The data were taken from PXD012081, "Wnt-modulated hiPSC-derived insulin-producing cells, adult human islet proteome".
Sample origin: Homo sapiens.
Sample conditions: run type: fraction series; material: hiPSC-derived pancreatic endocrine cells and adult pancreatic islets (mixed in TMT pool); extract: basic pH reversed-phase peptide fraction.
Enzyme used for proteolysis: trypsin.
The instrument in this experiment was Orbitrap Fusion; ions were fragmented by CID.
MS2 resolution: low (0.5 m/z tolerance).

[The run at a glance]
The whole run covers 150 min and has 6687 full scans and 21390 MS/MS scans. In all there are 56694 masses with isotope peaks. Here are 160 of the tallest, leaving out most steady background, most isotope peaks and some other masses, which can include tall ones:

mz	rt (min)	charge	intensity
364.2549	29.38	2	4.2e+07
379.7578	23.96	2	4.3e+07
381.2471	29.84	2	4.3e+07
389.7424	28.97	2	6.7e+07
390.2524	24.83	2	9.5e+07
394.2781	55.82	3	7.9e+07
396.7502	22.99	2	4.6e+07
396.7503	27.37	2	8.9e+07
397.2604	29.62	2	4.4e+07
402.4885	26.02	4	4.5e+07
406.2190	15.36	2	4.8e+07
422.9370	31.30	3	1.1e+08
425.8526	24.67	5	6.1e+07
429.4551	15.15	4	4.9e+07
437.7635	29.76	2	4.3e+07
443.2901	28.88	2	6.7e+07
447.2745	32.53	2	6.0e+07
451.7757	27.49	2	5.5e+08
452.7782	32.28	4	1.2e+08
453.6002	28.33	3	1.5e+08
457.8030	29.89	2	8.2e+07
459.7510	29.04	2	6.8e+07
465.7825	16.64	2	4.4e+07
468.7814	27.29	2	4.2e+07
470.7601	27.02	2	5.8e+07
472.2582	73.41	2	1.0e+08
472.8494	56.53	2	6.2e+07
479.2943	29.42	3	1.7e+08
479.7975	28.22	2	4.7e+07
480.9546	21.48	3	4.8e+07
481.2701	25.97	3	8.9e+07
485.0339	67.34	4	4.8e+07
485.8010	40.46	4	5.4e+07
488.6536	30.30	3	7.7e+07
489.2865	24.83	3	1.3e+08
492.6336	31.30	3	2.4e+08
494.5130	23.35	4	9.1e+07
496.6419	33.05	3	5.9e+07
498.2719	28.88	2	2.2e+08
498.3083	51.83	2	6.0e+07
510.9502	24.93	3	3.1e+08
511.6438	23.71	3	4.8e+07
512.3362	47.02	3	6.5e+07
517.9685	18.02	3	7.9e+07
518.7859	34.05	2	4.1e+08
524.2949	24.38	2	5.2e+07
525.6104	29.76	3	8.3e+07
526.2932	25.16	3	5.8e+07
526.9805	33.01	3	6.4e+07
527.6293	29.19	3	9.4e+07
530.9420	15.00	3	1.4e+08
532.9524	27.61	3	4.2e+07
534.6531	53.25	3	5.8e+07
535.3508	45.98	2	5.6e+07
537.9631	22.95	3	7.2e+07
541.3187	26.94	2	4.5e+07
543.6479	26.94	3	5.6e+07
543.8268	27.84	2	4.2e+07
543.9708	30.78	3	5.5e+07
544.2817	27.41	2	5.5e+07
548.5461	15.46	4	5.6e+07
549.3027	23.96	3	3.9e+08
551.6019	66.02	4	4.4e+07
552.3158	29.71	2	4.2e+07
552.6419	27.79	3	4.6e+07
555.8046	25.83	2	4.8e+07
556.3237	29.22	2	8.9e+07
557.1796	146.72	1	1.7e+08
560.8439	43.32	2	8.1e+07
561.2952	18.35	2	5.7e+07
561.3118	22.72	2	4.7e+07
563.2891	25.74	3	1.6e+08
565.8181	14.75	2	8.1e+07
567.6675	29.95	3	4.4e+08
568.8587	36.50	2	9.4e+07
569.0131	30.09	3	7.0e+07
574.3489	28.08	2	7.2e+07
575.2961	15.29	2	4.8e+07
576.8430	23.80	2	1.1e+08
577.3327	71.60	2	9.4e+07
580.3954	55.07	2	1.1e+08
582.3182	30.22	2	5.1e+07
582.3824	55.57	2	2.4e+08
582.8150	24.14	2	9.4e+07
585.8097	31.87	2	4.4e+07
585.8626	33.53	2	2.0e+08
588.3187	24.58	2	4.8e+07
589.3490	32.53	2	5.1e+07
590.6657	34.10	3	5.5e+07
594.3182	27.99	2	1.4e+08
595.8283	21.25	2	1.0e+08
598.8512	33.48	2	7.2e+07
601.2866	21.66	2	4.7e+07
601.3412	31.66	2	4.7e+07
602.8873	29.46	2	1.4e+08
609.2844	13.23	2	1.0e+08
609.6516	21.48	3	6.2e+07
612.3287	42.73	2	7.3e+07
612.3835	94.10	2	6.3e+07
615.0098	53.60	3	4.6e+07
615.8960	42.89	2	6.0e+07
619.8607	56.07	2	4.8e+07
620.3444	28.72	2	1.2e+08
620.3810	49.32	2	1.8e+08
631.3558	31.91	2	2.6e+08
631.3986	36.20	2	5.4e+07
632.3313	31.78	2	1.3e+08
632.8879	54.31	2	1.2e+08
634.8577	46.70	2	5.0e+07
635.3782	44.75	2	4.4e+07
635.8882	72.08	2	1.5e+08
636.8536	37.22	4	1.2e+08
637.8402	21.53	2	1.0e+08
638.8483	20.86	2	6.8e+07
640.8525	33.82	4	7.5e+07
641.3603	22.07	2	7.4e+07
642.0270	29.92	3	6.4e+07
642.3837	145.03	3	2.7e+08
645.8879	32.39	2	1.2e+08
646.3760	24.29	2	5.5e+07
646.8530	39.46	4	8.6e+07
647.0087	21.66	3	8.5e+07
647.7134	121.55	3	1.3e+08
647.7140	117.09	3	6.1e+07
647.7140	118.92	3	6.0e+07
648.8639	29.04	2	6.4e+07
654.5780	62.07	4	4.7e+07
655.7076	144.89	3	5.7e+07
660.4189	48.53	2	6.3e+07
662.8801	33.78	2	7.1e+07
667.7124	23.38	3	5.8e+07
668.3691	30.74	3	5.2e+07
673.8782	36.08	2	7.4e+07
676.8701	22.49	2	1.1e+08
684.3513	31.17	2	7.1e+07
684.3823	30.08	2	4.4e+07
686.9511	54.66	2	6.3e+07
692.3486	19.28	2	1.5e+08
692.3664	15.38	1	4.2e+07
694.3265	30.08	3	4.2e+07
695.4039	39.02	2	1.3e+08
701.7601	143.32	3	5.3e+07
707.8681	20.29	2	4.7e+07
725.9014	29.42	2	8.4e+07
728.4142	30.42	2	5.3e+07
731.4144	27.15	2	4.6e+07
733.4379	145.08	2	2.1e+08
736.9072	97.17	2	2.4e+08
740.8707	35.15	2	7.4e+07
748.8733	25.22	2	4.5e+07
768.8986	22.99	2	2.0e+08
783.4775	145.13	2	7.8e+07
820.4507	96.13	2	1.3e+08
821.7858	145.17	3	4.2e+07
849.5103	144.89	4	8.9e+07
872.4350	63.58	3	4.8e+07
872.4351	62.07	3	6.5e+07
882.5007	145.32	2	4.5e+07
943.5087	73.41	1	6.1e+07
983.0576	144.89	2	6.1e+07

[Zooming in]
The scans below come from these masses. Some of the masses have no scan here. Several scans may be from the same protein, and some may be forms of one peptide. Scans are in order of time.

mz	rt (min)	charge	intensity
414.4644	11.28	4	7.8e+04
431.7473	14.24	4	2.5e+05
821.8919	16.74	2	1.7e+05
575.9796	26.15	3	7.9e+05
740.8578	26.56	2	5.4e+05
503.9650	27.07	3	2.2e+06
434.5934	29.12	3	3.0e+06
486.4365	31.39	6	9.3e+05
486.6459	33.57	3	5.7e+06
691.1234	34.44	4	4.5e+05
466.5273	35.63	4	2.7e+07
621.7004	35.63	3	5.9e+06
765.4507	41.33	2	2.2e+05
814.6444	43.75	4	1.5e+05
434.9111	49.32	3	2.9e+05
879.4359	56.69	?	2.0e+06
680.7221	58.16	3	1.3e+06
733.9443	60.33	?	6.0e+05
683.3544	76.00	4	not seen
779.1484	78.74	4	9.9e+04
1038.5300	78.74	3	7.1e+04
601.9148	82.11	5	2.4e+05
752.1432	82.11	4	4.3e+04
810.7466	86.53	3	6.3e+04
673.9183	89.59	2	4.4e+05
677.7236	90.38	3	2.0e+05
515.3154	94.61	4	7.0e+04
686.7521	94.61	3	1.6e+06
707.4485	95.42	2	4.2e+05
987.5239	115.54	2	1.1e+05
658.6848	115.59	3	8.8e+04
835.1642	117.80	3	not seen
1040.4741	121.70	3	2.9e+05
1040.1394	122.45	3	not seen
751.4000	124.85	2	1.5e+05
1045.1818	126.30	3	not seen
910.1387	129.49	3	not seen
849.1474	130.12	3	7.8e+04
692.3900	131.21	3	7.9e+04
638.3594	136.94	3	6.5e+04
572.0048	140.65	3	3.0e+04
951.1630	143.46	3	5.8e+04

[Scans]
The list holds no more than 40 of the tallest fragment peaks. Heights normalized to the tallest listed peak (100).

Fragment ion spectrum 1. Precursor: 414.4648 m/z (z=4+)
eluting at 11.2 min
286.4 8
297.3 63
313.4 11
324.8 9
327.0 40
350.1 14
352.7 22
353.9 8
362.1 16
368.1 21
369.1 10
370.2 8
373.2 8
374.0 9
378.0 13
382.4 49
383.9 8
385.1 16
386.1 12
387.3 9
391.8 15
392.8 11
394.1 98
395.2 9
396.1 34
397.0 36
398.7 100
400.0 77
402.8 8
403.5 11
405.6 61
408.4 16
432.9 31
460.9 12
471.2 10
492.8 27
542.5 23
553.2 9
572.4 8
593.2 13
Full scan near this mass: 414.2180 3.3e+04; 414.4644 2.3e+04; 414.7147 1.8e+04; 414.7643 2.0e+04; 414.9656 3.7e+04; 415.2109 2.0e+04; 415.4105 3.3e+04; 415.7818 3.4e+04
Candidate: (+229.16)-QLTVM(+15.99)HM(+15.99)PGHSR (prob. 0.90)
Protein: Acyl-coenzyme A thioesterase MBLAC2 (MBLAC2, Q68D91)
Peaks accounted for: 492.8 y8 2+, 542.5 y9 2+, 471.2 b2, 553.2 y5, 572.4 b3

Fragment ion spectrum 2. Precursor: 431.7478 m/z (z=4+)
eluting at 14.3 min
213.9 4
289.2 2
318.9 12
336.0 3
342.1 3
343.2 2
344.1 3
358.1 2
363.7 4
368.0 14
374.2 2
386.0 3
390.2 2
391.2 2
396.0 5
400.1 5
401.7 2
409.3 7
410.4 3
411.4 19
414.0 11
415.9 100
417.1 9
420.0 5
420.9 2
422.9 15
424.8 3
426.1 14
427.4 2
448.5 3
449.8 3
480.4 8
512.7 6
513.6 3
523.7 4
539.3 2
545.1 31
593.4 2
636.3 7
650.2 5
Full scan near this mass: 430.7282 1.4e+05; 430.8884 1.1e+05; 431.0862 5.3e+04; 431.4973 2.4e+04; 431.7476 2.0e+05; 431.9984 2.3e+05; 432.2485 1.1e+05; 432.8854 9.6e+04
Candidate: (+229.16)-M(+15.99)K(+229.16)PQEPIHNR (prob. 0.99)
Protein: Phosphatidylinositol-3,5-bisphosphate 3-phosphatase MTMR2 (MTMR2, Q13614)
Peaks accounted for: 545.1 b5 2+, 426.1 y3, 368.0 b2 2+, 318.9 y5 2+, 636.3 y5, 593.4 b6 2+

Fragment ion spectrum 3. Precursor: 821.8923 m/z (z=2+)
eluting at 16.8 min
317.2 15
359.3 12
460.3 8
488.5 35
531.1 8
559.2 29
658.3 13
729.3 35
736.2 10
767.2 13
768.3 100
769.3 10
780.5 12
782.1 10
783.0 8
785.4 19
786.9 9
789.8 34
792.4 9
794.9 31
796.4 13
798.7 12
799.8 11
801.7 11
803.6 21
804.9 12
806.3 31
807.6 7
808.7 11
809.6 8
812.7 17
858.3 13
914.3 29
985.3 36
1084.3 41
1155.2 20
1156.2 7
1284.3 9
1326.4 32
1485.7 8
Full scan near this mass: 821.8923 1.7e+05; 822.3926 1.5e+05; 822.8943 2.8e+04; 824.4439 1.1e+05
Candidate: (+229.16)-EEAPEEAPEDAAR (prob. 0.99)
Protein: Protein lin-28 homolog A (LIN28A, Q9H9Z2)
Peaks accounted for: 1084.3 y10, 985.3 b7, 488.5 b2, 729.3 y7, 1326.4 b10, 559.2 b3, 914.3 b6, 785.4 b5, 812.7 parent-H2O 2+, 317.2 y3, 767.2 b5-H2O, 658.3 y6, 858.3 y8, 359.3 b1, 1284.3 y12, 531.1 a3, 460.3 a2

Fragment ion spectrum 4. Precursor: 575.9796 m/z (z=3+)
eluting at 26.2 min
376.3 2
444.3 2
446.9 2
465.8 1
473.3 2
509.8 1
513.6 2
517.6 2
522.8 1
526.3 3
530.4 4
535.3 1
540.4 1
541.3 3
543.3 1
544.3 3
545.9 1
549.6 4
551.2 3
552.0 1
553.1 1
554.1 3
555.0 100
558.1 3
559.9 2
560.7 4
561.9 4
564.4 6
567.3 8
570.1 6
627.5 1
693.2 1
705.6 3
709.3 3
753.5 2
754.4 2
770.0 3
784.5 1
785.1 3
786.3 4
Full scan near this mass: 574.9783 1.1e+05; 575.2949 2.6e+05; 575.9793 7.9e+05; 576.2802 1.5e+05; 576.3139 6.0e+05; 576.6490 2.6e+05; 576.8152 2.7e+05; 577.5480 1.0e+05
Candidate: (+229.16)-EREM(+15.99)ELYGPK(+229.16) (prob. 0.90)
Protein: Chromobox protein homolog 8 (CBX8, Q9HC52)
Peaks accounted for: 530.4 y3

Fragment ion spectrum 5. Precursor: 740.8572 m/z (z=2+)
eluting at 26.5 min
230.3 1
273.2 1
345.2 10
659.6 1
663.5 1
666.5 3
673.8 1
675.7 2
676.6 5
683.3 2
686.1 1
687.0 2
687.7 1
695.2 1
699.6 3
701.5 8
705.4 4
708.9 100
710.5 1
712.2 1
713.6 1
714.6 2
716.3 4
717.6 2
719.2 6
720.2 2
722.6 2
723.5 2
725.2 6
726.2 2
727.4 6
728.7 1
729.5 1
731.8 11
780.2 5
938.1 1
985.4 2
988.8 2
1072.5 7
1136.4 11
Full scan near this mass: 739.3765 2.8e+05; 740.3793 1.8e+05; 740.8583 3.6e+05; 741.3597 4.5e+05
Candidate: no peptide assigned

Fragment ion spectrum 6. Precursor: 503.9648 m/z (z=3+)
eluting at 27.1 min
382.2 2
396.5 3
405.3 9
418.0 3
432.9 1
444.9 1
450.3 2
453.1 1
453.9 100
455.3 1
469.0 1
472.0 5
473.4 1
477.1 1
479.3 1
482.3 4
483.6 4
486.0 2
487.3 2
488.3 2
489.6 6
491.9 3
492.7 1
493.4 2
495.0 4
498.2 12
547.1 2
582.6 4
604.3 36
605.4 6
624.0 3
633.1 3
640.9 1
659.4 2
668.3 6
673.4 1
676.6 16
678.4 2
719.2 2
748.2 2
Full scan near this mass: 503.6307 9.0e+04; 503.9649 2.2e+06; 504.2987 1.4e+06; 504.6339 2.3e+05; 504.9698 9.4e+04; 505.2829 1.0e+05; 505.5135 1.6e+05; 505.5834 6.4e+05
Candidate: (+229.16)-K(+229.16)GFN(+0.98)SVATAR (prob. 0.95)
Protein: Epoxide hydrolase 1 (EPHX1, P07099)
Peaks accounted for: 453.9 b4 2+, 604.3 y6, 498.2 parent-H2O 3+, 605.4 y6 M+1, 582.6 b7 2+, 633.1 b8 2+

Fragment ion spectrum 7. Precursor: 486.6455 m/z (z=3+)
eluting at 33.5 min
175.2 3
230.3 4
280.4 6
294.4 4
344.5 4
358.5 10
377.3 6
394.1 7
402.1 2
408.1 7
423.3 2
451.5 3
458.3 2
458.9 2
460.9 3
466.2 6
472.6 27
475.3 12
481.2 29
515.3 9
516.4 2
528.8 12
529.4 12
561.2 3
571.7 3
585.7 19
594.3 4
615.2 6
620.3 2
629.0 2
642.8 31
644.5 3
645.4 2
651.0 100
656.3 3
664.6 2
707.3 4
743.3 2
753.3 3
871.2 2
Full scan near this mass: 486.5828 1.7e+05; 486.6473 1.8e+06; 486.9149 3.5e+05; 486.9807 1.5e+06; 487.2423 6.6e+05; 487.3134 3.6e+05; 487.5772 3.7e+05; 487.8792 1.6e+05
Candidate: (+229.16)-K(+229.16)QVEILNR (prob. 0.99)
Protein: Epoxide hydrolase 1 (EPHX1, P07099)
Peaks accounted for: 642.8 b7 2+, 472.6 b4 2+, 585.7 b6 2+, 528.8 b5 2+, 358.5 b2 2+, 515.3 y4, 294.4 b1 2+, 175.2 y1, 644.5 y5, 743.3 y6, 516.4 y4 M+1

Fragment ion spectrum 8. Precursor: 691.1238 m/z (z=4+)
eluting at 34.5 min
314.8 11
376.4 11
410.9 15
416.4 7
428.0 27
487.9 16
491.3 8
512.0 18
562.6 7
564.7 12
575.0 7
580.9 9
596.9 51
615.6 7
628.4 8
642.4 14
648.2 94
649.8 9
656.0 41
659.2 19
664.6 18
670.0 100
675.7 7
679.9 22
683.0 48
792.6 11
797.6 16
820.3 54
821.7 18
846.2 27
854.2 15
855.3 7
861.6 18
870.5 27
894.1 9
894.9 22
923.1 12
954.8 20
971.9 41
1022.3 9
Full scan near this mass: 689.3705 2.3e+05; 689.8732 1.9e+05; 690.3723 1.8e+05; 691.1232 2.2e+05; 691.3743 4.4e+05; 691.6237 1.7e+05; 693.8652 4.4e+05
Candidate: (+229.16)-SVPVAHPGPPPASSQTPAPEHDK(+229.16) (prob. 0.99)
Protein: Capping protein-inhibiting regulator of actin dynamics (CRACD, Q6ZU35)
Peaks accounted for: 670.0 y10 2+, 648.2 y17 3+, 820.3 b6, 596.9 y15 3+, 683.0 b5, 971.9 y17 2+, 870.5 b16 2+, 846.2 y14 2+, 954.8 b18 2+, 487.9 b8 2+, 797.6 y13 2+, 410.9 b6 2+, 854.2 y5, 923.1 y16 2+, 314.8 y3 2+, 1022.3 y7, 894.1 y15 2+, 491.3 y2, 628.4 y3, 615.6 y16 3+, 855.3 y5 M+1, 562.6 y8 2+

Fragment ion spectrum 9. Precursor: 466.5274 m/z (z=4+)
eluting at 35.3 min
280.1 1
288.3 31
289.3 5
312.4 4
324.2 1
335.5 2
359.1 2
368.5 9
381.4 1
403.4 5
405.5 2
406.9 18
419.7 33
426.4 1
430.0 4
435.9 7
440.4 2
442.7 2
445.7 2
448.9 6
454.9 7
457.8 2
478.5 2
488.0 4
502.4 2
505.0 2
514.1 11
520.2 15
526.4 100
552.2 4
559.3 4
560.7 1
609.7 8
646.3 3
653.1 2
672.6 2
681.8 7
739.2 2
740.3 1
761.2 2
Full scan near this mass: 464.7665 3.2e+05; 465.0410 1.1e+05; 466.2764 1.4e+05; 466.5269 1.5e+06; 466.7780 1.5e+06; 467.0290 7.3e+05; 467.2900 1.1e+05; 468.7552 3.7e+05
Candidate: (+229.16)-LHK(+229.16)PPADSGVDLR (prob. 0.99)
Protein: Monocarboxylate transporter 4 (SLC16A3, O15427)
Peaks accounted for: 526.4 b11 3+, 419.7 b3 2+, 288.3 y2, 406.9 b7 3+, 514.1 y10 2+, 368.5 b6 3+, 559.3 y5, 646.3 y6

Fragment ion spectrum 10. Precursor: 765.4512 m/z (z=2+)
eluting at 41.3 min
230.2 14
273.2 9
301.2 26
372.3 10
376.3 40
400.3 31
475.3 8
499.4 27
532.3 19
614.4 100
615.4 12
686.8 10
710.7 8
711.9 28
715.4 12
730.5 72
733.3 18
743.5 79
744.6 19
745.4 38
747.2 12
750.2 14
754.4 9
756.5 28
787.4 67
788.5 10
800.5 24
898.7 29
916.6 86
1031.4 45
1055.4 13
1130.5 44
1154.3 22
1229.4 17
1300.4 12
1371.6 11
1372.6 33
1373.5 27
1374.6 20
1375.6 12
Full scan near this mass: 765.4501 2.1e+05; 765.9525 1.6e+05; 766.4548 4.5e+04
Candidate: (+229.16)-AVVDEGPTGVK(+229.16) (prob. 0.99)
Protein: Monocarboxylate transporter 4 (SLC16A3, O15427)
Peaks accounted for: 614.4 b4, 916.6 y7, 743.5 b5, 730.5 y5, 787.4 y6, 1031.4 y8, 1130.5 y9, 376.3 y1, 400.3 b2, 756.5 parent-H2O 2+, 499.4 b3, 301.2 b1, 800.5 b6, 532.3 y3, 744.6 b5 M+1, 1055.4 b9, 788.5 y6 M+1, 372.3 a2, 273.2 a1, 475.3 y2

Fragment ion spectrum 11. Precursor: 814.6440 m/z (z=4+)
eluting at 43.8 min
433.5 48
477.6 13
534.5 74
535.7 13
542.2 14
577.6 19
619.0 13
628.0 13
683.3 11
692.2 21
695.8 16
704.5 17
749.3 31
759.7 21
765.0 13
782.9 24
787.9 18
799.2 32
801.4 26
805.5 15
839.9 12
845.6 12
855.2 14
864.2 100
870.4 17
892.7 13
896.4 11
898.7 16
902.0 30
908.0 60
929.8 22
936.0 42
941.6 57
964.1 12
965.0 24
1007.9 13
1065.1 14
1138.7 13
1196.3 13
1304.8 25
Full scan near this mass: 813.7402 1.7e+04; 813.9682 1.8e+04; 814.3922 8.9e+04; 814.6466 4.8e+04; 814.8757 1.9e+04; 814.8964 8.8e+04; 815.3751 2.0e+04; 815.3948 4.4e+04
Candidate: (+229.16)-QYHPVVEATQNTESNSNM(+15.99)DC(+57.02)GLTGK(+229.16) with an M+1 precursor (prob. 0.95)
Protein: Lysine-specific demethylase 9 (RSBN1, Q5VWQ0)
Peaks accounted for: 864.2 b13 2+, 534.5 y3, 433.5 y2, 799.2 b12 2+, 749.3 b11 2+, 1304.8 b21 2+, 965.0 b15 2+, 692.2 b10 2+, 577.6 b8 2+, 704.5 y5, 898.7 b14-H2O 2+, 1065.1 b17 2+, 855.2 b13-H2O 2+, 542.2 b7 2+, 1196.3 b19 2+, 1007.9 b16 2+, 765.0 y12 2+, 1138.7 b18 2+, 477.6 b6 2+, 628.0 b9 2+

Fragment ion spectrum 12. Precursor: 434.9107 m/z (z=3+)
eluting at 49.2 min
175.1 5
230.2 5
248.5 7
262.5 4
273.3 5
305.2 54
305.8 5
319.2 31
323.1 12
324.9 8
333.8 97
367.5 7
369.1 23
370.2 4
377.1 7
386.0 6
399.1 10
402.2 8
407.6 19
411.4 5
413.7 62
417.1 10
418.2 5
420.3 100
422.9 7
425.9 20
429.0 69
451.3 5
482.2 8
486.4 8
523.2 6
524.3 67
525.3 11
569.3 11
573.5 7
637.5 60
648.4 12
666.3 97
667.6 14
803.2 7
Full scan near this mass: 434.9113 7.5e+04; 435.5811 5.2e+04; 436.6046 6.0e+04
Candidate: (+229.16)-M(+15.99)FLPSLGHR (prob. 0.99)
Protein: Exosome complex component 10 (EXOSC10, Q01780)
Peaks accounted for: 333.8 y6 2+, 666.3 y6, 429.0 parent-H2O 3+, 524.3 b2, 637.5 b3, 319.2 b3 2+, 369.1 y3, 569.3 y5, 525.3 b2 M+1, 402.2 b5-H2O 2+, 482.2 y4, 377.1 b1, 411.4 b5 2+, 175.1 y1, 370.2 y3 M+1

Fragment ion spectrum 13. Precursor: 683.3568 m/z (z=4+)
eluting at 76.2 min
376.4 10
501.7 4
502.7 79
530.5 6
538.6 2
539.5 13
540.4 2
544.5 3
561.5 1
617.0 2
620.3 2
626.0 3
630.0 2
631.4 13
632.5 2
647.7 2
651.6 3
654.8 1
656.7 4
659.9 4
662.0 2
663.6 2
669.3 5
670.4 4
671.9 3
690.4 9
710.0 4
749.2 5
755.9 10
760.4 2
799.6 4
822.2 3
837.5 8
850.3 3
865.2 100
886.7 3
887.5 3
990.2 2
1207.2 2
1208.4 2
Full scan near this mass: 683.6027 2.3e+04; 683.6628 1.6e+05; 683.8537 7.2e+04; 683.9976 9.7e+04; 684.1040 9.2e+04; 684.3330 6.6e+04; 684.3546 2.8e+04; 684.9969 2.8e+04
Candidate: unassigned

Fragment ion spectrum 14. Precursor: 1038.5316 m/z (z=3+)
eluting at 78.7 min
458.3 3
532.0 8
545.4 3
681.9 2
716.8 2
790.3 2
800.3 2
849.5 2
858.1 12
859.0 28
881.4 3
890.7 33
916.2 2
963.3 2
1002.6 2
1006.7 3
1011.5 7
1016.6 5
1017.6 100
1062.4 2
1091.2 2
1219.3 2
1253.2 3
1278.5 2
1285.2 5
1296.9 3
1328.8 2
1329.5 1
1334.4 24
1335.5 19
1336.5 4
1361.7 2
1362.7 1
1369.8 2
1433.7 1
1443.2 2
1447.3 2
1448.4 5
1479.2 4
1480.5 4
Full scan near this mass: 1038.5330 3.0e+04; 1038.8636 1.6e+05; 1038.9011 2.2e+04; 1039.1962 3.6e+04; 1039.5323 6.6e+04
Candidate: (+229.16)-VESPGTYQQDPWAM(+15.99)TDEEK(+229.16)AK(+229.16) (prob. 0.99)
Protein: AH receptor-interacting protein (AIP, O00170)
Peaks accounted for: 1017.6 b16-H2O 2+, 890.7 y11 2+, 1334.4 b19 2+, 532.0 y5 2+, 1285.2 y18 2+, 545.4 b3, 881.4 y11-H2O 2+, 458.3 b2

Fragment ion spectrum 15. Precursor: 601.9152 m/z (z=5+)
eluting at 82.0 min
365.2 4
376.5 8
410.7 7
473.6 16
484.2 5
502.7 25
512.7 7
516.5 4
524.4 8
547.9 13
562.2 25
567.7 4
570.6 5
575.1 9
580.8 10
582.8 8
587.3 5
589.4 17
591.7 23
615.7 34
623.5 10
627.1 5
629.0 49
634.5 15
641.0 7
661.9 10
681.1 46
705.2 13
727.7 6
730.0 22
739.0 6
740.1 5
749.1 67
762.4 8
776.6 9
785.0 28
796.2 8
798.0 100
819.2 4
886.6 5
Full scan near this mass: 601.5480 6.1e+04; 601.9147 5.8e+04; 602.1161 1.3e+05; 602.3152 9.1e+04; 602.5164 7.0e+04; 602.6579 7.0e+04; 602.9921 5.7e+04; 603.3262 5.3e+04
Candidate: (+229.16)-SNAIFGM(+15.99)GVLAEHGGHPAQEHFPK(+229.16) (prob. 0.99)
Protein: Importin-4 (IPO4, Q8TEX9)
Peaks accounted for: 798.0 y20 3+, 749.1 y19 3+, 629.0 y15 3+, 681.1 y17 3+, 615.7 b4, 502.7 b3, 730.0 y18 3+, 473.6 y2, 661.9 y16 3+, 376.5 y1

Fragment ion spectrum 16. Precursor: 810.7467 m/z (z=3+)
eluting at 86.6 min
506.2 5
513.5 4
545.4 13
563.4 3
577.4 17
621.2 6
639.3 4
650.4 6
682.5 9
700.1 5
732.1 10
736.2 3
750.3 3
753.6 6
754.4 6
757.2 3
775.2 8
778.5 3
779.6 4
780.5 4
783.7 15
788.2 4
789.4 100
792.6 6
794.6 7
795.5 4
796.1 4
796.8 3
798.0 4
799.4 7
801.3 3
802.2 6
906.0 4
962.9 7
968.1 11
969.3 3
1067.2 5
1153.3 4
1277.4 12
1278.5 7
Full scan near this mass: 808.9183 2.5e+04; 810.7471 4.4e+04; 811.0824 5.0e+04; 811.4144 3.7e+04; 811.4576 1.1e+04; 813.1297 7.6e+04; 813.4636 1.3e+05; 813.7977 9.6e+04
Candidate: (+229.16)-K(+229.16)AM(+15.99)GYQPLVTMDDAMER (prob. 0.90)
Protein: Sterol-4-alpha-carboxylate 3-dehydrogenase, decarboxylating (NSDHL, Q15738)
Peaks accounted for: 577.4 b6 2+, 1277.4 y11, 968.1 y8, 732.1 b9 2+, 682.5 b8 2+, 1278.5 y11 M+1, 962.9 b13 2+, 621.2 y5, 1067.2 y9, 506.2 y4, 639.3 y11 2+, 736.2 y6

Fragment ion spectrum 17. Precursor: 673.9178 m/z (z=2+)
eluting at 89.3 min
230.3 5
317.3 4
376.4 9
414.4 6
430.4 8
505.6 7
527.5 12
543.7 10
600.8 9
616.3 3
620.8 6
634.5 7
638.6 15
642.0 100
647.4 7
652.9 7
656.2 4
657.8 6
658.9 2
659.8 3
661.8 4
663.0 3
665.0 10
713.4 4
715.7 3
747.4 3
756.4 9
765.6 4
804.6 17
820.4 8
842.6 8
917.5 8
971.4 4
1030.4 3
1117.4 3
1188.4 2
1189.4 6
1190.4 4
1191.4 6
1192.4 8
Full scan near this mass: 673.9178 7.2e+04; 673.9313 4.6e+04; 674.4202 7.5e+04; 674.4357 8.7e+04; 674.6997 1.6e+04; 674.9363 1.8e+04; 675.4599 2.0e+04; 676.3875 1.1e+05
Candidate: (+229.16)-SLLGLEEK(+229.16) (prob. 0.98)
Protein: Capping protein-inhibiting regulator of actin dynamics (CRACD, Q6ZU35)
Peaks accounted for: 804.6 y5, 543.7 b3, 665.0 parent-H2O 2+, 376.4 y1, 600.8 b4, 917.5 y6, 842.6 b6, 430.4 b2, 505.6 y2, 634.5 y3, 317.3 b1, 713.4 b5, 747.4 y4, 616.3 y3-H2O

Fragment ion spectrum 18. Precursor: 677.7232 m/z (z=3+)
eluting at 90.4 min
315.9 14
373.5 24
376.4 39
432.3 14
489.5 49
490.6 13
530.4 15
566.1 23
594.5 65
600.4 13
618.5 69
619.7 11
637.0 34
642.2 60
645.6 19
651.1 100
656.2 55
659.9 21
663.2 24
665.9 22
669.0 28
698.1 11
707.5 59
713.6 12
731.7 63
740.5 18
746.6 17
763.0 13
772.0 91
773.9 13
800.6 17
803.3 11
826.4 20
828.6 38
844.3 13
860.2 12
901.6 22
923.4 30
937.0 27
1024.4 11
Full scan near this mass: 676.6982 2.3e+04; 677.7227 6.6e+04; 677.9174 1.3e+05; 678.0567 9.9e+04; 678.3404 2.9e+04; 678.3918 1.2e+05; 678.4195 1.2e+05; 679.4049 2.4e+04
Candidate: (+229.16)-REDDVGTGAGLLEIK(+229.16) (prob. 0.99)
Protein: T-complex protein 1 subunit gamma (CCT3, P49368)
Peaks accounted for: 651.1 b11 2+, 772.0 b13 2+, 618.5 y3, 594.5 y10 2+ or b10 2+, 731.7 y4, 642.2 b11-H2O 2+, 707.5 b12 2+, 489.5 y2, 376.4 y1, 828.6 b14 2+, 373.5 b4 2+, 566.1 b9 2+ or y9 2+, 901.6 b6, 530.4 b8 2+, 315.9 b3 2+, 490.6 y2 M+1, 763.0 b13-H2O 2+, 713.6 y4-H2O

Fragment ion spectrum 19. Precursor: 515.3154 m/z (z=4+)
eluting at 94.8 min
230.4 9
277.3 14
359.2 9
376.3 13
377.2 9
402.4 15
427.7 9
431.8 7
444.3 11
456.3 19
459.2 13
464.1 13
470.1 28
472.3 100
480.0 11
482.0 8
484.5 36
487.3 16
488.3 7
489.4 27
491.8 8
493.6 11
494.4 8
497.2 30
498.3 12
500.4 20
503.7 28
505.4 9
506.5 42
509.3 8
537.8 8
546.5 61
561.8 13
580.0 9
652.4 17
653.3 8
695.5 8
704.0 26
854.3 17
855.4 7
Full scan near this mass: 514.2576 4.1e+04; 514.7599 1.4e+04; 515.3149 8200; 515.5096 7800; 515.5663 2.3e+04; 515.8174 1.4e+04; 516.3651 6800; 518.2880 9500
Candidate: (+229.16)-LIPVSDINDK(+229.16)EK(+229.16) (prob. 0.99)
Protein: Amidophosphoribosyltransferase (PPAT, Q06203)
Peaks accounted for: 546.5 y5 2+, 484.5 b7 2+, 489.4 y4 2+, 704.0 y8 2+, 456.3 b2, 652.4 b4, 854.3 b6, 487.3 y2-H2O, 402.4 y6 3+, 376.3 y1, 359.2 y1-NH3, 427.7 b6 2+, 505.4 y2, 653.3 b4 M+1, 855.4 b6 M+1, 431.8 y3 2+

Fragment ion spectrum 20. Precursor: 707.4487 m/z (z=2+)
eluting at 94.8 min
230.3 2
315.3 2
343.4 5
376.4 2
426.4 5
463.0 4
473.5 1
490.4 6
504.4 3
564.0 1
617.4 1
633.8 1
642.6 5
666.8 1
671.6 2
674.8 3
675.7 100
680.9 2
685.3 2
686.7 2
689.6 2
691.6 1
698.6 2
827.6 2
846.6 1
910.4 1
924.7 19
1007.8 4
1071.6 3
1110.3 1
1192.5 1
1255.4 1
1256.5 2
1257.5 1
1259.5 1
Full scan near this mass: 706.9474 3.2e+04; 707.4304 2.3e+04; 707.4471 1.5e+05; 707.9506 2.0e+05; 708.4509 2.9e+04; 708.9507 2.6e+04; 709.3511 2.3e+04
Candidate: (+229.16)-LM(+15.99)PPLIQK(+229.16) (prob. 0.99)
Protein: Transportin-1 (TNPO1, Q92973) (or a close relative)
Peaks accounted for: 924.7 y6, 490.4 b2, 343.4 b1, 463.0 y6 2+, 504.4 y2, 1071.6 y7, 376.4 y1, 698.6 parent-H2O 2+, 827.6 y5, 315.3 a1

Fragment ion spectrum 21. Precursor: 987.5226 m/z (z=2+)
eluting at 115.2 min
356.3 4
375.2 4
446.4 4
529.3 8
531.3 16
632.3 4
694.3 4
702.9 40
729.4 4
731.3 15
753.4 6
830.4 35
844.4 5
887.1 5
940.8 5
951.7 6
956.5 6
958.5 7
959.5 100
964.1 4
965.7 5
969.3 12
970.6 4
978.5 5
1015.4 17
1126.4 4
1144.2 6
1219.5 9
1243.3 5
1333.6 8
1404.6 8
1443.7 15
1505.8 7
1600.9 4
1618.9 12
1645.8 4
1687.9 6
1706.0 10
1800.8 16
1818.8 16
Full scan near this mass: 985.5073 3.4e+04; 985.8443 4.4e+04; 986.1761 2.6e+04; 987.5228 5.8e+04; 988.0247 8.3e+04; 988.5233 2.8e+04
Candidate: (+229.16)-VSDTVVEPYNATLSIH (prob. 0.99)
Protein: Tubulin beta-3 chain (TUBB3, Q13509)
Peaks accounted for: 959.5 b7, 830.4 b6, 1015.4 y9, 1800.8 b15-H2O, 1818.8 b15, 531.3 b3, 1443.7 y13, 731.3 b5, 1618.9 b13, 1706.0 b14, 1219.5 b9, 1404.6 b11, 1333.6 b10, 1505.8 b12, 1687.9 b14-H2O, 978.5 parent-H2O 2+, 1126.4 y10-H2O, 1600.9 b13-H2O, 632.3 b4, 356.3 y3, 1645.8 y15

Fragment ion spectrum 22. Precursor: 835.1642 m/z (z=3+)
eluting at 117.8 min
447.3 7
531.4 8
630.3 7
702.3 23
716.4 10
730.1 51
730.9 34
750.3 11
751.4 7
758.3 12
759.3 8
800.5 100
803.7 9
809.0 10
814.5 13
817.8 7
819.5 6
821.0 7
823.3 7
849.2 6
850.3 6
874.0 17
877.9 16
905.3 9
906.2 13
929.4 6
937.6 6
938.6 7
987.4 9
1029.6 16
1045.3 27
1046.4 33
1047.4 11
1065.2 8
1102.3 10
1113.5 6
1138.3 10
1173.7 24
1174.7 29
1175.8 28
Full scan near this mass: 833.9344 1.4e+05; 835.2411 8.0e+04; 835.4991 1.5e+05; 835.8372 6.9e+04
Candidate: (+229.16)-ATEVQFPVK(+229.16)PVVSSEAK(+229.16) (prob. 0.99)
Protein: Serine/threonine-protein kinase tousled-like 1 (TLK1, Q9UKI8)
Peaks accounted for: 730.1 b9 2+, 1045.3 y8, 702.3 y9 2+, 874.0 y12 2+, 877.9 b12 2+, 758.3 b5, 750.3 y5, 1102.3 y16 2+, 987.4 y14 2+, 905.3 b6, 531.4 b3, 630.3 b4, 447.3 y2, 849.2 y6, 937.6 y13 2+

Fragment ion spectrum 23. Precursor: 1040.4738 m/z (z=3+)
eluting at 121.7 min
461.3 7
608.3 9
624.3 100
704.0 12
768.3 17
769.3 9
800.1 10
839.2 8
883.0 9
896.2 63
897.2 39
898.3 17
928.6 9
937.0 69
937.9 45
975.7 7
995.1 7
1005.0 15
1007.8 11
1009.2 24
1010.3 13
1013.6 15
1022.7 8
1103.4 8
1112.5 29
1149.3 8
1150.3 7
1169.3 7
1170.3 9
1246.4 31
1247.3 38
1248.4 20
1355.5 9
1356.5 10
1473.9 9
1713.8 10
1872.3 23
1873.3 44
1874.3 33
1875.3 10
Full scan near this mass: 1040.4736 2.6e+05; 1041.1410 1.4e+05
Candidate: (+229.16)-GLVYM(+15.99)SIC(+57.02)GENENC(+57.02)PPGVGAC(+57.02)FGQTR with an M+1 precursor (prob. 0.50) or (+229.16)-GLVYM(+15.99)SIC(+57.02)GENEN(+0.98)C(+57.02)PPGVGAC(+57.02)FGQTR (prob. 0.05) or another sequence or form (prob. 0.45)
Protein: Cation-independent mannose-6-phosphate receptor (IGF2R, P11717), if the peptide is right
Fragments explained for the first candidate: 937.0 b14 2+, 896.2 y8, 897.2 y8 M+1, 1247.3 b21-H2O 2+, 1246.4 y12, 1009.2 b7, 768.3 y6, 1010.3 b7 M+1, 704.0 y13 2+, 1355.5 b10, 769.3 y6 M+1, 608.3 y5, 1149.3 y11, 839.2 y7, 461.3 y4, 975.7 y18 2+, 995.1 y9, 1150.3 y11 M+1, 1169.3 b8

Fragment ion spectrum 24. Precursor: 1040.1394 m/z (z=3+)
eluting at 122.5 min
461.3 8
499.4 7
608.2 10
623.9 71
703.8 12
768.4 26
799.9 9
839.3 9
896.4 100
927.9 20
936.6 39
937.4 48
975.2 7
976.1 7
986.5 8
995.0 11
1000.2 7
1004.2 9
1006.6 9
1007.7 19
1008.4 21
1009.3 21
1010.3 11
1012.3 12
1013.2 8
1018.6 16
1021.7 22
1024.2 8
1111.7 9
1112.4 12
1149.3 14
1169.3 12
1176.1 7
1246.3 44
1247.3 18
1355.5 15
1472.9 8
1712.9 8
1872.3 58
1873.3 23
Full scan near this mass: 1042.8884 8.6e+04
Candidate: (+229.16)-GLVYM(+15.99)SIC(+57.02)GENENC(+57.02)PPGVGAC(+57.02)FGQTR (prob. 0.99)
Protein: Cation-independent mannose-6-phosphate receptor (IGF2R, P11717)
Peaks accounted for: 896.4 y8 or b6, 623.9 y12 2+, 937.4 b14 2+, 1246.3 y12, 768.4 y6, 1009.3 b7, 927.9 b14-H2O 2+, 1247.3 y12 M+1, 1355.5 b10, 1149.3 y11, 1169.3 b8, 703.8 y13 2+, 995.0 y9, 1010.3 b7 M+1, 608.2 y5, 799.9 b12 2+, 839.3 y7, 1111.7 y20 2+ or b18 2+, 1472.9 b25 2+, 461.3 y4, 975.2 y18 2+, 499.4 b3, 1176.1 b20 2+

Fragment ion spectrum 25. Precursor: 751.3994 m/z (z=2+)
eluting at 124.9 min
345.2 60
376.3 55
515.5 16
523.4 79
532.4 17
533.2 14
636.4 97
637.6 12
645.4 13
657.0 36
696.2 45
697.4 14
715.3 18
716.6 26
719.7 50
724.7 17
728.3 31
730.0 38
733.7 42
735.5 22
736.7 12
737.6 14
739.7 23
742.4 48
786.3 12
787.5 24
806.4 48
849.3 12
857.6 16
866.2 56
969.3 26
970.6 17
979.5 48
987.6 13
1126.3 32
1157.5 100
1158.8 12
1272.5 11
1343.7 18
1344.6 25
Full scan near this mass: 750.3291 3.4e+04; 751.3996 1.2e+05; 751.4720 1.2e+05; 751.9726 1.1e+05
Candidate: (+42.01)-M(+15.99)TNQYGILFK(+229.16) (prob. 0.99)
Protein: Superkiller complex protein 8 (SKIC8, Q9GZS3)
Peaks accounted for: 636.4 y3, 523.4 y2, 866.2 b7, 376.3 y1, 806.4 y5, 979.5 b8, 742.4 parent-H2O 2+, 696.2 b5, 657.0 y9 2+, 1126.3 b9, 969.3 y6, 849.3 b7-NH3

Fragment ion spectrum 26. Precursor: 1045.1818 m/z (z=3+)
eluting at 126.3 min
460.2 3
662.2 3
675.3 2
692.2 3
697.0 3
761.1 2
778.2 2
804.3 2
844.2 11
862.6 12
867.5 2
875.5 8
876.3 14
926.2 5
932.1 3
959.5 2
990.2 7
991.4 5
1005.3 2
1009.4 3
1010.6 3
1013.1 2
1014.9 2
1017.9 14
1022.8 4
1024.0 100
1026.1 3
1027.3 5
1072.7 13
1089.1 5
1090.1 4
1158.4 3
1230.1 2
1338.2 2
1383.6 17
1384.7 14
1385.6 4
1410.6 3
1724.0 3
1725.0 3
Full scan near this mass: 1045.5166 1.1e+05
Candidate: (+229.16)-DDGNM(+15.99)PDVPSHPQDPQGPSLEWLK(+229.16) (prob. 0.90)
Protein: NADH dehydrogenase [ubiquinone] 1 alpha subcomplex subunit 3 (NDUFA3, O95167)
Peaks accounted for: 1383.6 y10, 876.3 b14 2+, 1384.7 y10 M+1, 1072.7 y17 2+, 862.6 y13 2+, 990.2 b7, 991.4 b7 M+1, 1022.8 y16 2+, 1410.6 b11, 460.2 b2, 1725.0 y13 M+1, 1724.0 y13, 692.2 y10 2+, 675.3 y3, 1230.1 b21 2+, 778.2 b5, 761.1 b5-NH3, 804.3 y4

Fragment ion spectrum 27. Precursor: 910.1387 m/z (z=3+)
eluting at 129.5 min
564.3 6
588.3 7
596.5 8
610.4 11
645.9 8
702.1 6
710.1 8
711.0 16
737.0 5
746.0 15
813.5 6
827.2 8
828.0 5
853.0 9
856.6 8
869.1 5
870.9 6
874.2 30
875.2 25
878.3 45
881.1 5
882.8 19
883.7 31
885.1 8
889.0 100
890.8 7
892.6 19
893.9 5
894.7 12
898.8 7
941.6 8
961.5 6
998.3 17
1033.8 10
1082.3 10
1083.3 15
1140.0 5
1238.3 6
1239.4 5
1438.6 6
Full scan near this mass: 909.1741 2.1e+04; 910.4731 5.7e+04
Candidate: (+229.16)-LALVNNNNHAEAYNNLAVLEM(+15.99)R (prob. 0.99)
Protein: Tetratricopeptide repeat protein 8 (TTC8, Q8TAM2)
Peaks accounted for: 998.3 b16 2+, 746.0 b12 2+, 1083.3 b18 2+, 610.4 b9 2+, 1033.8 b17 2+, 941.6 b15 2+, 645.9 b10 2+, 564.3 y4, 1438.6 y12, 961.5 y8, 737.0 b12-H2O 2+, 881.1 y15 2+, 1140.0 b19 2+

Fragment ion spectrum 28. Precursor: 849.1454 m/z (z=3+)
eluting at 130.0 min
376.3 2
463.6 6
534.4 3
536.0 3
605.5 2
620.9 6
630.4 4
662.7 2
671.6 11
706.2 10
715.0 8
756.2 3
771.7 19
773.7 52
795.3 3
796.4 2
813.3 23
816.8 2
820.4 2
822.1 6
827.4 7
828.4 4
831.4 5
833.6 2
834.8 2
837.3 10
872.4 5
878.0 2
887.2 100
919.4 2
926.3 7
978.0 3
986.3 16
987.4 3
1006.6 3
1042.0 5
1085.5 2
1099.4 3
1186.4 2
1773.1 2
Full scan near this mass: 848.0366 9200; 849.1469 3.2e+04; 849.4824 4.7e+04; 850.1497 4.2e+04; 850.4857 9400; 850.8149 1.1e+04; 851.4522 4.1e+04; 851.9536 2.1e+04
Candidate: (+229.16)-AELAAAAVGSSTTSINVPAAASK(+229.16) (prob. 0.99)
Protein: Gamma-tubulin complex component 2 (TUBGCP2, Q9BSJ2)
Peaks accounted for: 887.2 b17 2+, 773.7 y6 or y14-NH3 2+, 771.7 b15-H2O 2+, 986.3 y8, 671.6 b13-H2O 2+, 837.3 b16 2+, 715.0 b14-H2O 2+, 827.4 b7, 620.9 b12-H2O 2+, 872.4 y7, 1042.0 b21 2+, 987.4 y8 M+1, 1006.6 b20 2+, 534.4 y3, 1099.4 y9, 878.0 b17-H2O 2+, 376.3 y1, 1085.5 b22 2+, 605.5 y4

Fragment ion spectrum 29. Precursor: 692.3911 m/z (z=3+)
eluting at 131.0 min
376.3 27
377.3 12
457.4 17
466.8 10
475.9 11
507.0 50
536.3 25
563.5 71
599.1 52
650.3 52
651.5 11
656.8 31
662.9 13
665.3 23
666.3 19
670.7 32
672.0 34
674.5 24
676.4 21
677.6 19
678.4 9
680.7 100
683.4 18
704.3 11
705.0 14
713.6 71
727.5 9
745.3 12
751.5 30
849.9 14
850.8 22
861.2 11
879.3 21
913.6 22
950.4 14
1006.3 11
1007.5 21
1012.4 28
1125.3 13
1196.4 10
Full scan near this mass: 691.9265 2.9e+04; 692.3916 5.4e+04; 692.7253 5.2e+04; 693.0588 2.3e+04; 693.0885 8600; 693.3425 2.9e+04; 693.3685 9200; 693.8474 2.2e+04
Candidate: (+229.16)-LSDLSPAVIAQTNC(+57.02)K(+229.16) (prob. 0.99)
Protein: DENN domain-containing protein 5B (DENND5B, Q6ZUT9)
Peaks accounted for: 563.5 b9 2+, 713.6 b12 2+, 599.1 b10 2+, 650.3 y3, 507.0 b8 2+, 751.5 y4, 376.3 y1, 536.3 y2, 913.6 b7, 850.8 b14 2+, 879.3 y5, 457.4 b7 2+, 950.4 y6, 662.9 b11 2+, 745.3 b5, 651.5 y3 M+1, 475.9 y6 2+, 727.5 b5-H2O

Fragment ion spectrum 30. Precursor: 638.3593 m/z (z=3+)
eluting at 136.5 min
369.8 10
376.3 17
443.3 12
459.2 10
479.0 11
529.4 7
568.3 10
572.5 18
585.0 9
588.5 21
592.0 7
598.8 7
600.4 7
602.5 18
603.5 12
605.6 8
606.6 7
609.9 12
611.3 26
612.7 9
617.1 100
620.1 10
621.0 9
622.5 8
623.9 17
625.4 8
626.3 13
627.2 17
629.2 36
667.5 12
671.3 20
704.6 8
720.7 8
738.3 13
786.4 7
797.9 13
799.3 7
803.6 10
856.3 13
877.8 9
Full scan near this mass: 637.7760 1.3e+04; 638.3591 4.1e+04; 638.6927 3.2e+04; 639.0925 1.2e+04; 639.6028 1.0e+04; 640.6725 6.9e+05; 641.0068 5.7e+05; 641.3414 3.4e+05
Candidate: (+229.16)-LPQVAM(+15.99)ATGQVLFHR (prob. 0.99)
Protein: Cyclin-L1 (CCNL1, Q9UK58)
Peaks accounted for: 588.5 y10 2+, 671.3 y5, 572.5 y4, 623.9 y11 2+, 738.3 b5, 856.3 y7, 667.5 b4, 479.0 b7 2+, 459.2 y3, 568.3 b3, 799.3 y6, 786.4 y14 2+, 529.4 b8 2+

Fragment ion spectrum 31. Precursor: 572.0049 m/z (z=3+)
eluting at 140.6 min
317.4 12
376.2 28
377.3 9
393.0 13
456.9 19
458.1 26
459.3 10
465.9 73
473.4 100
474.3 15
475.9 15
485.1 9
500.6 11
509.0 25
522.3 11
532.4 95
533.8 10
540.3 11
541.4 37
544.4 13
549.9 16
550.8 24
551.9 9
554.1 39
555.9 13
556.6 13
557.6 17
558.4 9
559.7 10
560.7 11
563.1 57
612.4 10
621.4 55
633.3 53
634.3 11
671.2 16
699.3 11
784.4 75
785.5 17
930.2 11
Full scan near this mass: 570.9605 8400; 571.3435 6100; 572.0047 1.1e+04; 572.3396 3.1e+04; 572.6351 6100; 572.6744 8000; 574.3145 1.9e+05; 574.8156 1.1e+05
Candidate: (+229.16)-DAALALPSLC(+57.02)PK(+229.16) (prob. 0.99)
Protein: Transcription regulator protein BACH1 (BACH1, O14867)
Peaks accounted for: 473.4 y2, 532.4 b9-H2O 2+, 784.4 b6, 465.9 y6 2+, 621.4 b10 2+, 633.3 y3, 541.4 b9 2+, 376.2 y1, 456.9 y6-H2O 2+, 785.5 b6 M+1, 671.2 b5, 475.9 b8-H2O 2+, 474.3 y2 M+1, 393.0 b6 2+, 634.3 y3 M+1, 522.3 y7 2+, 612.4 b10-H2O 2+, 377.3 y1 M+1

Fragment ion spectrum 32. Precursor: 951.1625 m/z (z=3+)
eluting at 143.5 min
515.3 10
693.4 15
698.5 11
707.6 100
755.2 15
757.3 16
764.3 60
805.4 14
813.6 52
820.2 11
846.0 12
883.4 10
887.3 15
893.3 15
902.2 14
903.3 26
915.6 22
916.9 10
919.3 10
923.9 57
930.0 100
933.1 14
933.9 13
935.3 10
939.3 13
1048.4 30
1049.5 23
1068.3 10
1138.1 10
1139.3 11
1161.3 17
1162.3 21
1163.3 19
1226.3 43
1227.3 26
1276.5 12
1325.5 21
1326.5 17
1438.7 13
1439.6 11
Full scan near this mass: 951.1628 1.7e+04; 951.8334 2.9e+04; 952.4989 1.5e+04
Candidate: (+229.16)-LATPTYGDLN(+0.98)HLVSATM(+15.99)SGVTTSLR (prob. 0.90)
Protein: Tubulin beta-3 chain (TUBB3, Q13509)
Peaks accounted for: 707.6 b11 2+ or y20-H2O 3+, 764.3 b12 2+, 813.6 b13 2+ or y23 3+, 1226.3 y12, 1048.4 b8, 1227.3 y12 M+1, 1049.5 b8 M+1, 1325.5 y13, 1161.3 b9, 1326.5 y13 M+1, 893.3 y17-H2O 2+, 902.2 y17 2+, 1438.7 y14, 1276.5 b10, 846.0 y16 2+, 1139.3 y11, 820.2 y8, 1439.6 y14 M+1, 1138.1 b20 2+, 1068.3 y10, 883.4 b15-H2O 2+

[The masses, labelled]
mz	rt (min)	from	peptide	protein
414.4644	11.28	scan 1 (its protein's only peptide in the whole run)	(+229.16)-QLTVM(+15.99)HM(+15.99)PGHSR	MBLAC2 (rests on one peptide)
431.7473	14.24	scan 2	(+229.16)-M(+15.99)K(+229.16)PQEPIHNR	MTMR2
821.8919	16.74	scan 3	(+229.16)-EEAPEEAPEDAAR	LIN28A
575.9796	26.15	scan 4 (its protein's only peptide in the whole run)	(+229.16)-EREM(+15.99)ELYGPK(+229.16)	CBX8 (rests on one peptide)
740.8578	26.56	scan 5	unknown	-
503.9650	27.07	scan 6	(+229.16)-K(+229.16)GFN(+0.98)SVATAR	EPHX1
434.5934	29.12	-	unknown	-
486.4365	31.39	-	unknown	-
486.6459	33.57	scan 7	(+229.16)-K(+229.16)QVEILNR	EPHX1
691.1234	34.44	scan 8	(+229.16)-SVPVAHPGPPPASSQTPAPEHDK(+229.16)	CRACD
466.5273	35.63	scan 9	(+229.16)-LHK(+229.16)PPADSGVDLR	SLC16A3
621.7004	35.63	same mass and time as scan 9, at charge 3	(+229.16)-LHK(+229.16)PPADSGVDLR	SLC16A3
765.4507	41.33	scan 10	(+229.16)-AVVDEGPTGVK(+229.16)	SLC16A3
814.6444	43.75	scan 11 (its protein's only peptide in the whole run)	(+229.16)-QYHPVVEATQNTESNSNM(+15.99)DC(+57.02)GLTGK(+229.16) with an M+1 precursor	RSBN1 (rests on one peptide)
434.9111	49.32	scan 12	(+229.16)-M(+15.99)FLPSLGHR	EXOSC10
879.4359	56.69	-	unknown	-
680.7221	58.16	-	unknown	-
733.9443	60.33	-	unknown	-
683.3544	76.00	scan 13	unknown	-
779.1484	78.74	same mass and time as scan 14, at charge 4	(+229.16)-VESPGTYQQDPWAM(+15.99)TDEEK(+229.16)AK(+229.16)	AIP
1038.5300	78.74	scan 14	(+229.16)-VESPGTYQQDPWAM(+15.99)TDEEK(+229.16)AK(+229.16)	AIP
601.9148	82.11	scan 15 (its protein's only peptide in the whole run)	(+229.16)-SNAIFGM(+15.99)GVLAEHGGHPAQEHFPK(+229.16)	IPO4 (rests on one peptide)
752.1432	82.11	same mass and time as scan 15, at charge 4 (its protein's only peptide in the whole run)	(+229.16)-SNAIFGM(+15.99)GVLAEHGGHPAQEHFPK(+229.16)	IPO4 (rests on one peptide)
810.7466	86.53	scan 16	(+229.16)-K(+229.16)AM(+15.99)GYQPLVTMDDAMER	NSDHL
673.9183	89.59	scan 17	(+229.16)-SLLGLEEK(+229.16)	CRACD
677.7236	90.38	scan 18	(+229.16)-REDDVGTGAGLLEIK(+229.16)	CCT3
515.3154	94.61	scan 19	(+229.16)-LIPVSDINDK(+229.16)EK(+229.16)	PPAT
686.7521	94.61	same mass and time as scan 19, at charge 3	(+229.16)-LIPVSDINDK(+229.16)EK(+229.16)	PPAT
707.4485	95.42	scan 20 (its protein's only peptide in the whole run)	(+229.16)-LM(+15.99)PPLIQK(+229.16)	TNPO1 (or a close relative) (rests on one peptide)
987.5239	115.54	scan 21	(+229.16)-VSDTVVEPYNATLSIH	TUBB3
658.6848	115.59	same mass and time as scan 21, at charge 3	(+229.16)-VSDTVVEPYNATLSIH	TUBB3
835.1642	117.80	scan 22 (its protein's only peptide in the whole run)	(+229.16)-ATEVQFPVK(+229.16)PVVSSEAK(+229.16)	TLK1 (rests on one peptide)
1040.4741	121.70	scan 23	(+229.16)-GLVYM(+15.99)SIC(+57.02)GENENC(+57.02)PPGVGAC(+57.02)FGQTR with an M+1 precursor (uncertain)	IGF2R, if the peptide is right
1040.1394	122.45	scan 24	(+229.16)-GLVYM(+15.99)SIC(+57.02)GENENC(+57.02)PPGVGAC(+57.02)FGQTR	IGF2R
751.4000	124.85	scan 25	(+42.01)-M(+15.99)TNQYGILFK(+229.16)	SKIC8
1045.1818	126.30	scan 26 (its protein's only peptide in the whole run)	(+229.16)-DDGNM(+15.99)PDVPSHPQDPQGPSLEWLK(+229.16)	NDUFA3 (rests on one peptide)
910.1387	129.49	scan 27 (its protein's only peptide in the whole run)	(+229.16)-LALVNNNNHAEAYNNLAVLEM(+15.99)R	TTC8 (rests on one peptide)
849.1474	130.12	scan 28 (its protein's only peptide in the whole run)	(+229.16)-AELAAAAVGSSTTSINVPAAASK(+229.16)	TUBGCP2 (rests on one peptide)
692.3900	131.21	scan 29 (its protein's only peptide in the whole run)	(+229.16)-LSDLSPAVIAQTNC(+57.02)K(+229.16)	DENND5B (rests on one peptide)
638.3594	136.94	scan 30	(+229.16)-LPQVAM(+15.99)ATGQVLFHR	CCNL1
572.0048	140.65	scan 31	(+229.16)-DAALALPSLC(+57.02)PK(+229.16)	BACH1
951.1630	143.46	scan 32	(+229.16)-LATPTYGDLN(+0.98)HLVSATM(+15.99)SGVTTSLR	TUBB3

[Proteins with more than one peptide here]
- Scans 6 and 7: 2 peptides of Epoxide hydrolase 1 (EPHX1, P07099). These scans cover residues 105-112 and 197-206 of its 455 residues.
- Scans 8 and 17: 2 peptides of Capping protein-inhibiting regulator of actin dynamics (CRACD, Q6ZU35). These scans cover residues 620-627 and 928-950 of its 1233 residues.
- Scans 9 and 10: 2 peptides of Monocarboxylate transporter 4 (SLC16A3, O15427). These scans cover residues 4-14 and 429-441 of its 465 residues.
- Scans 21 and 32: 2 peptides of Tubulin beta-3 chain (TUBB3, Q13509). These scans cover residues 175-190 and 217-241 of its 450 residues.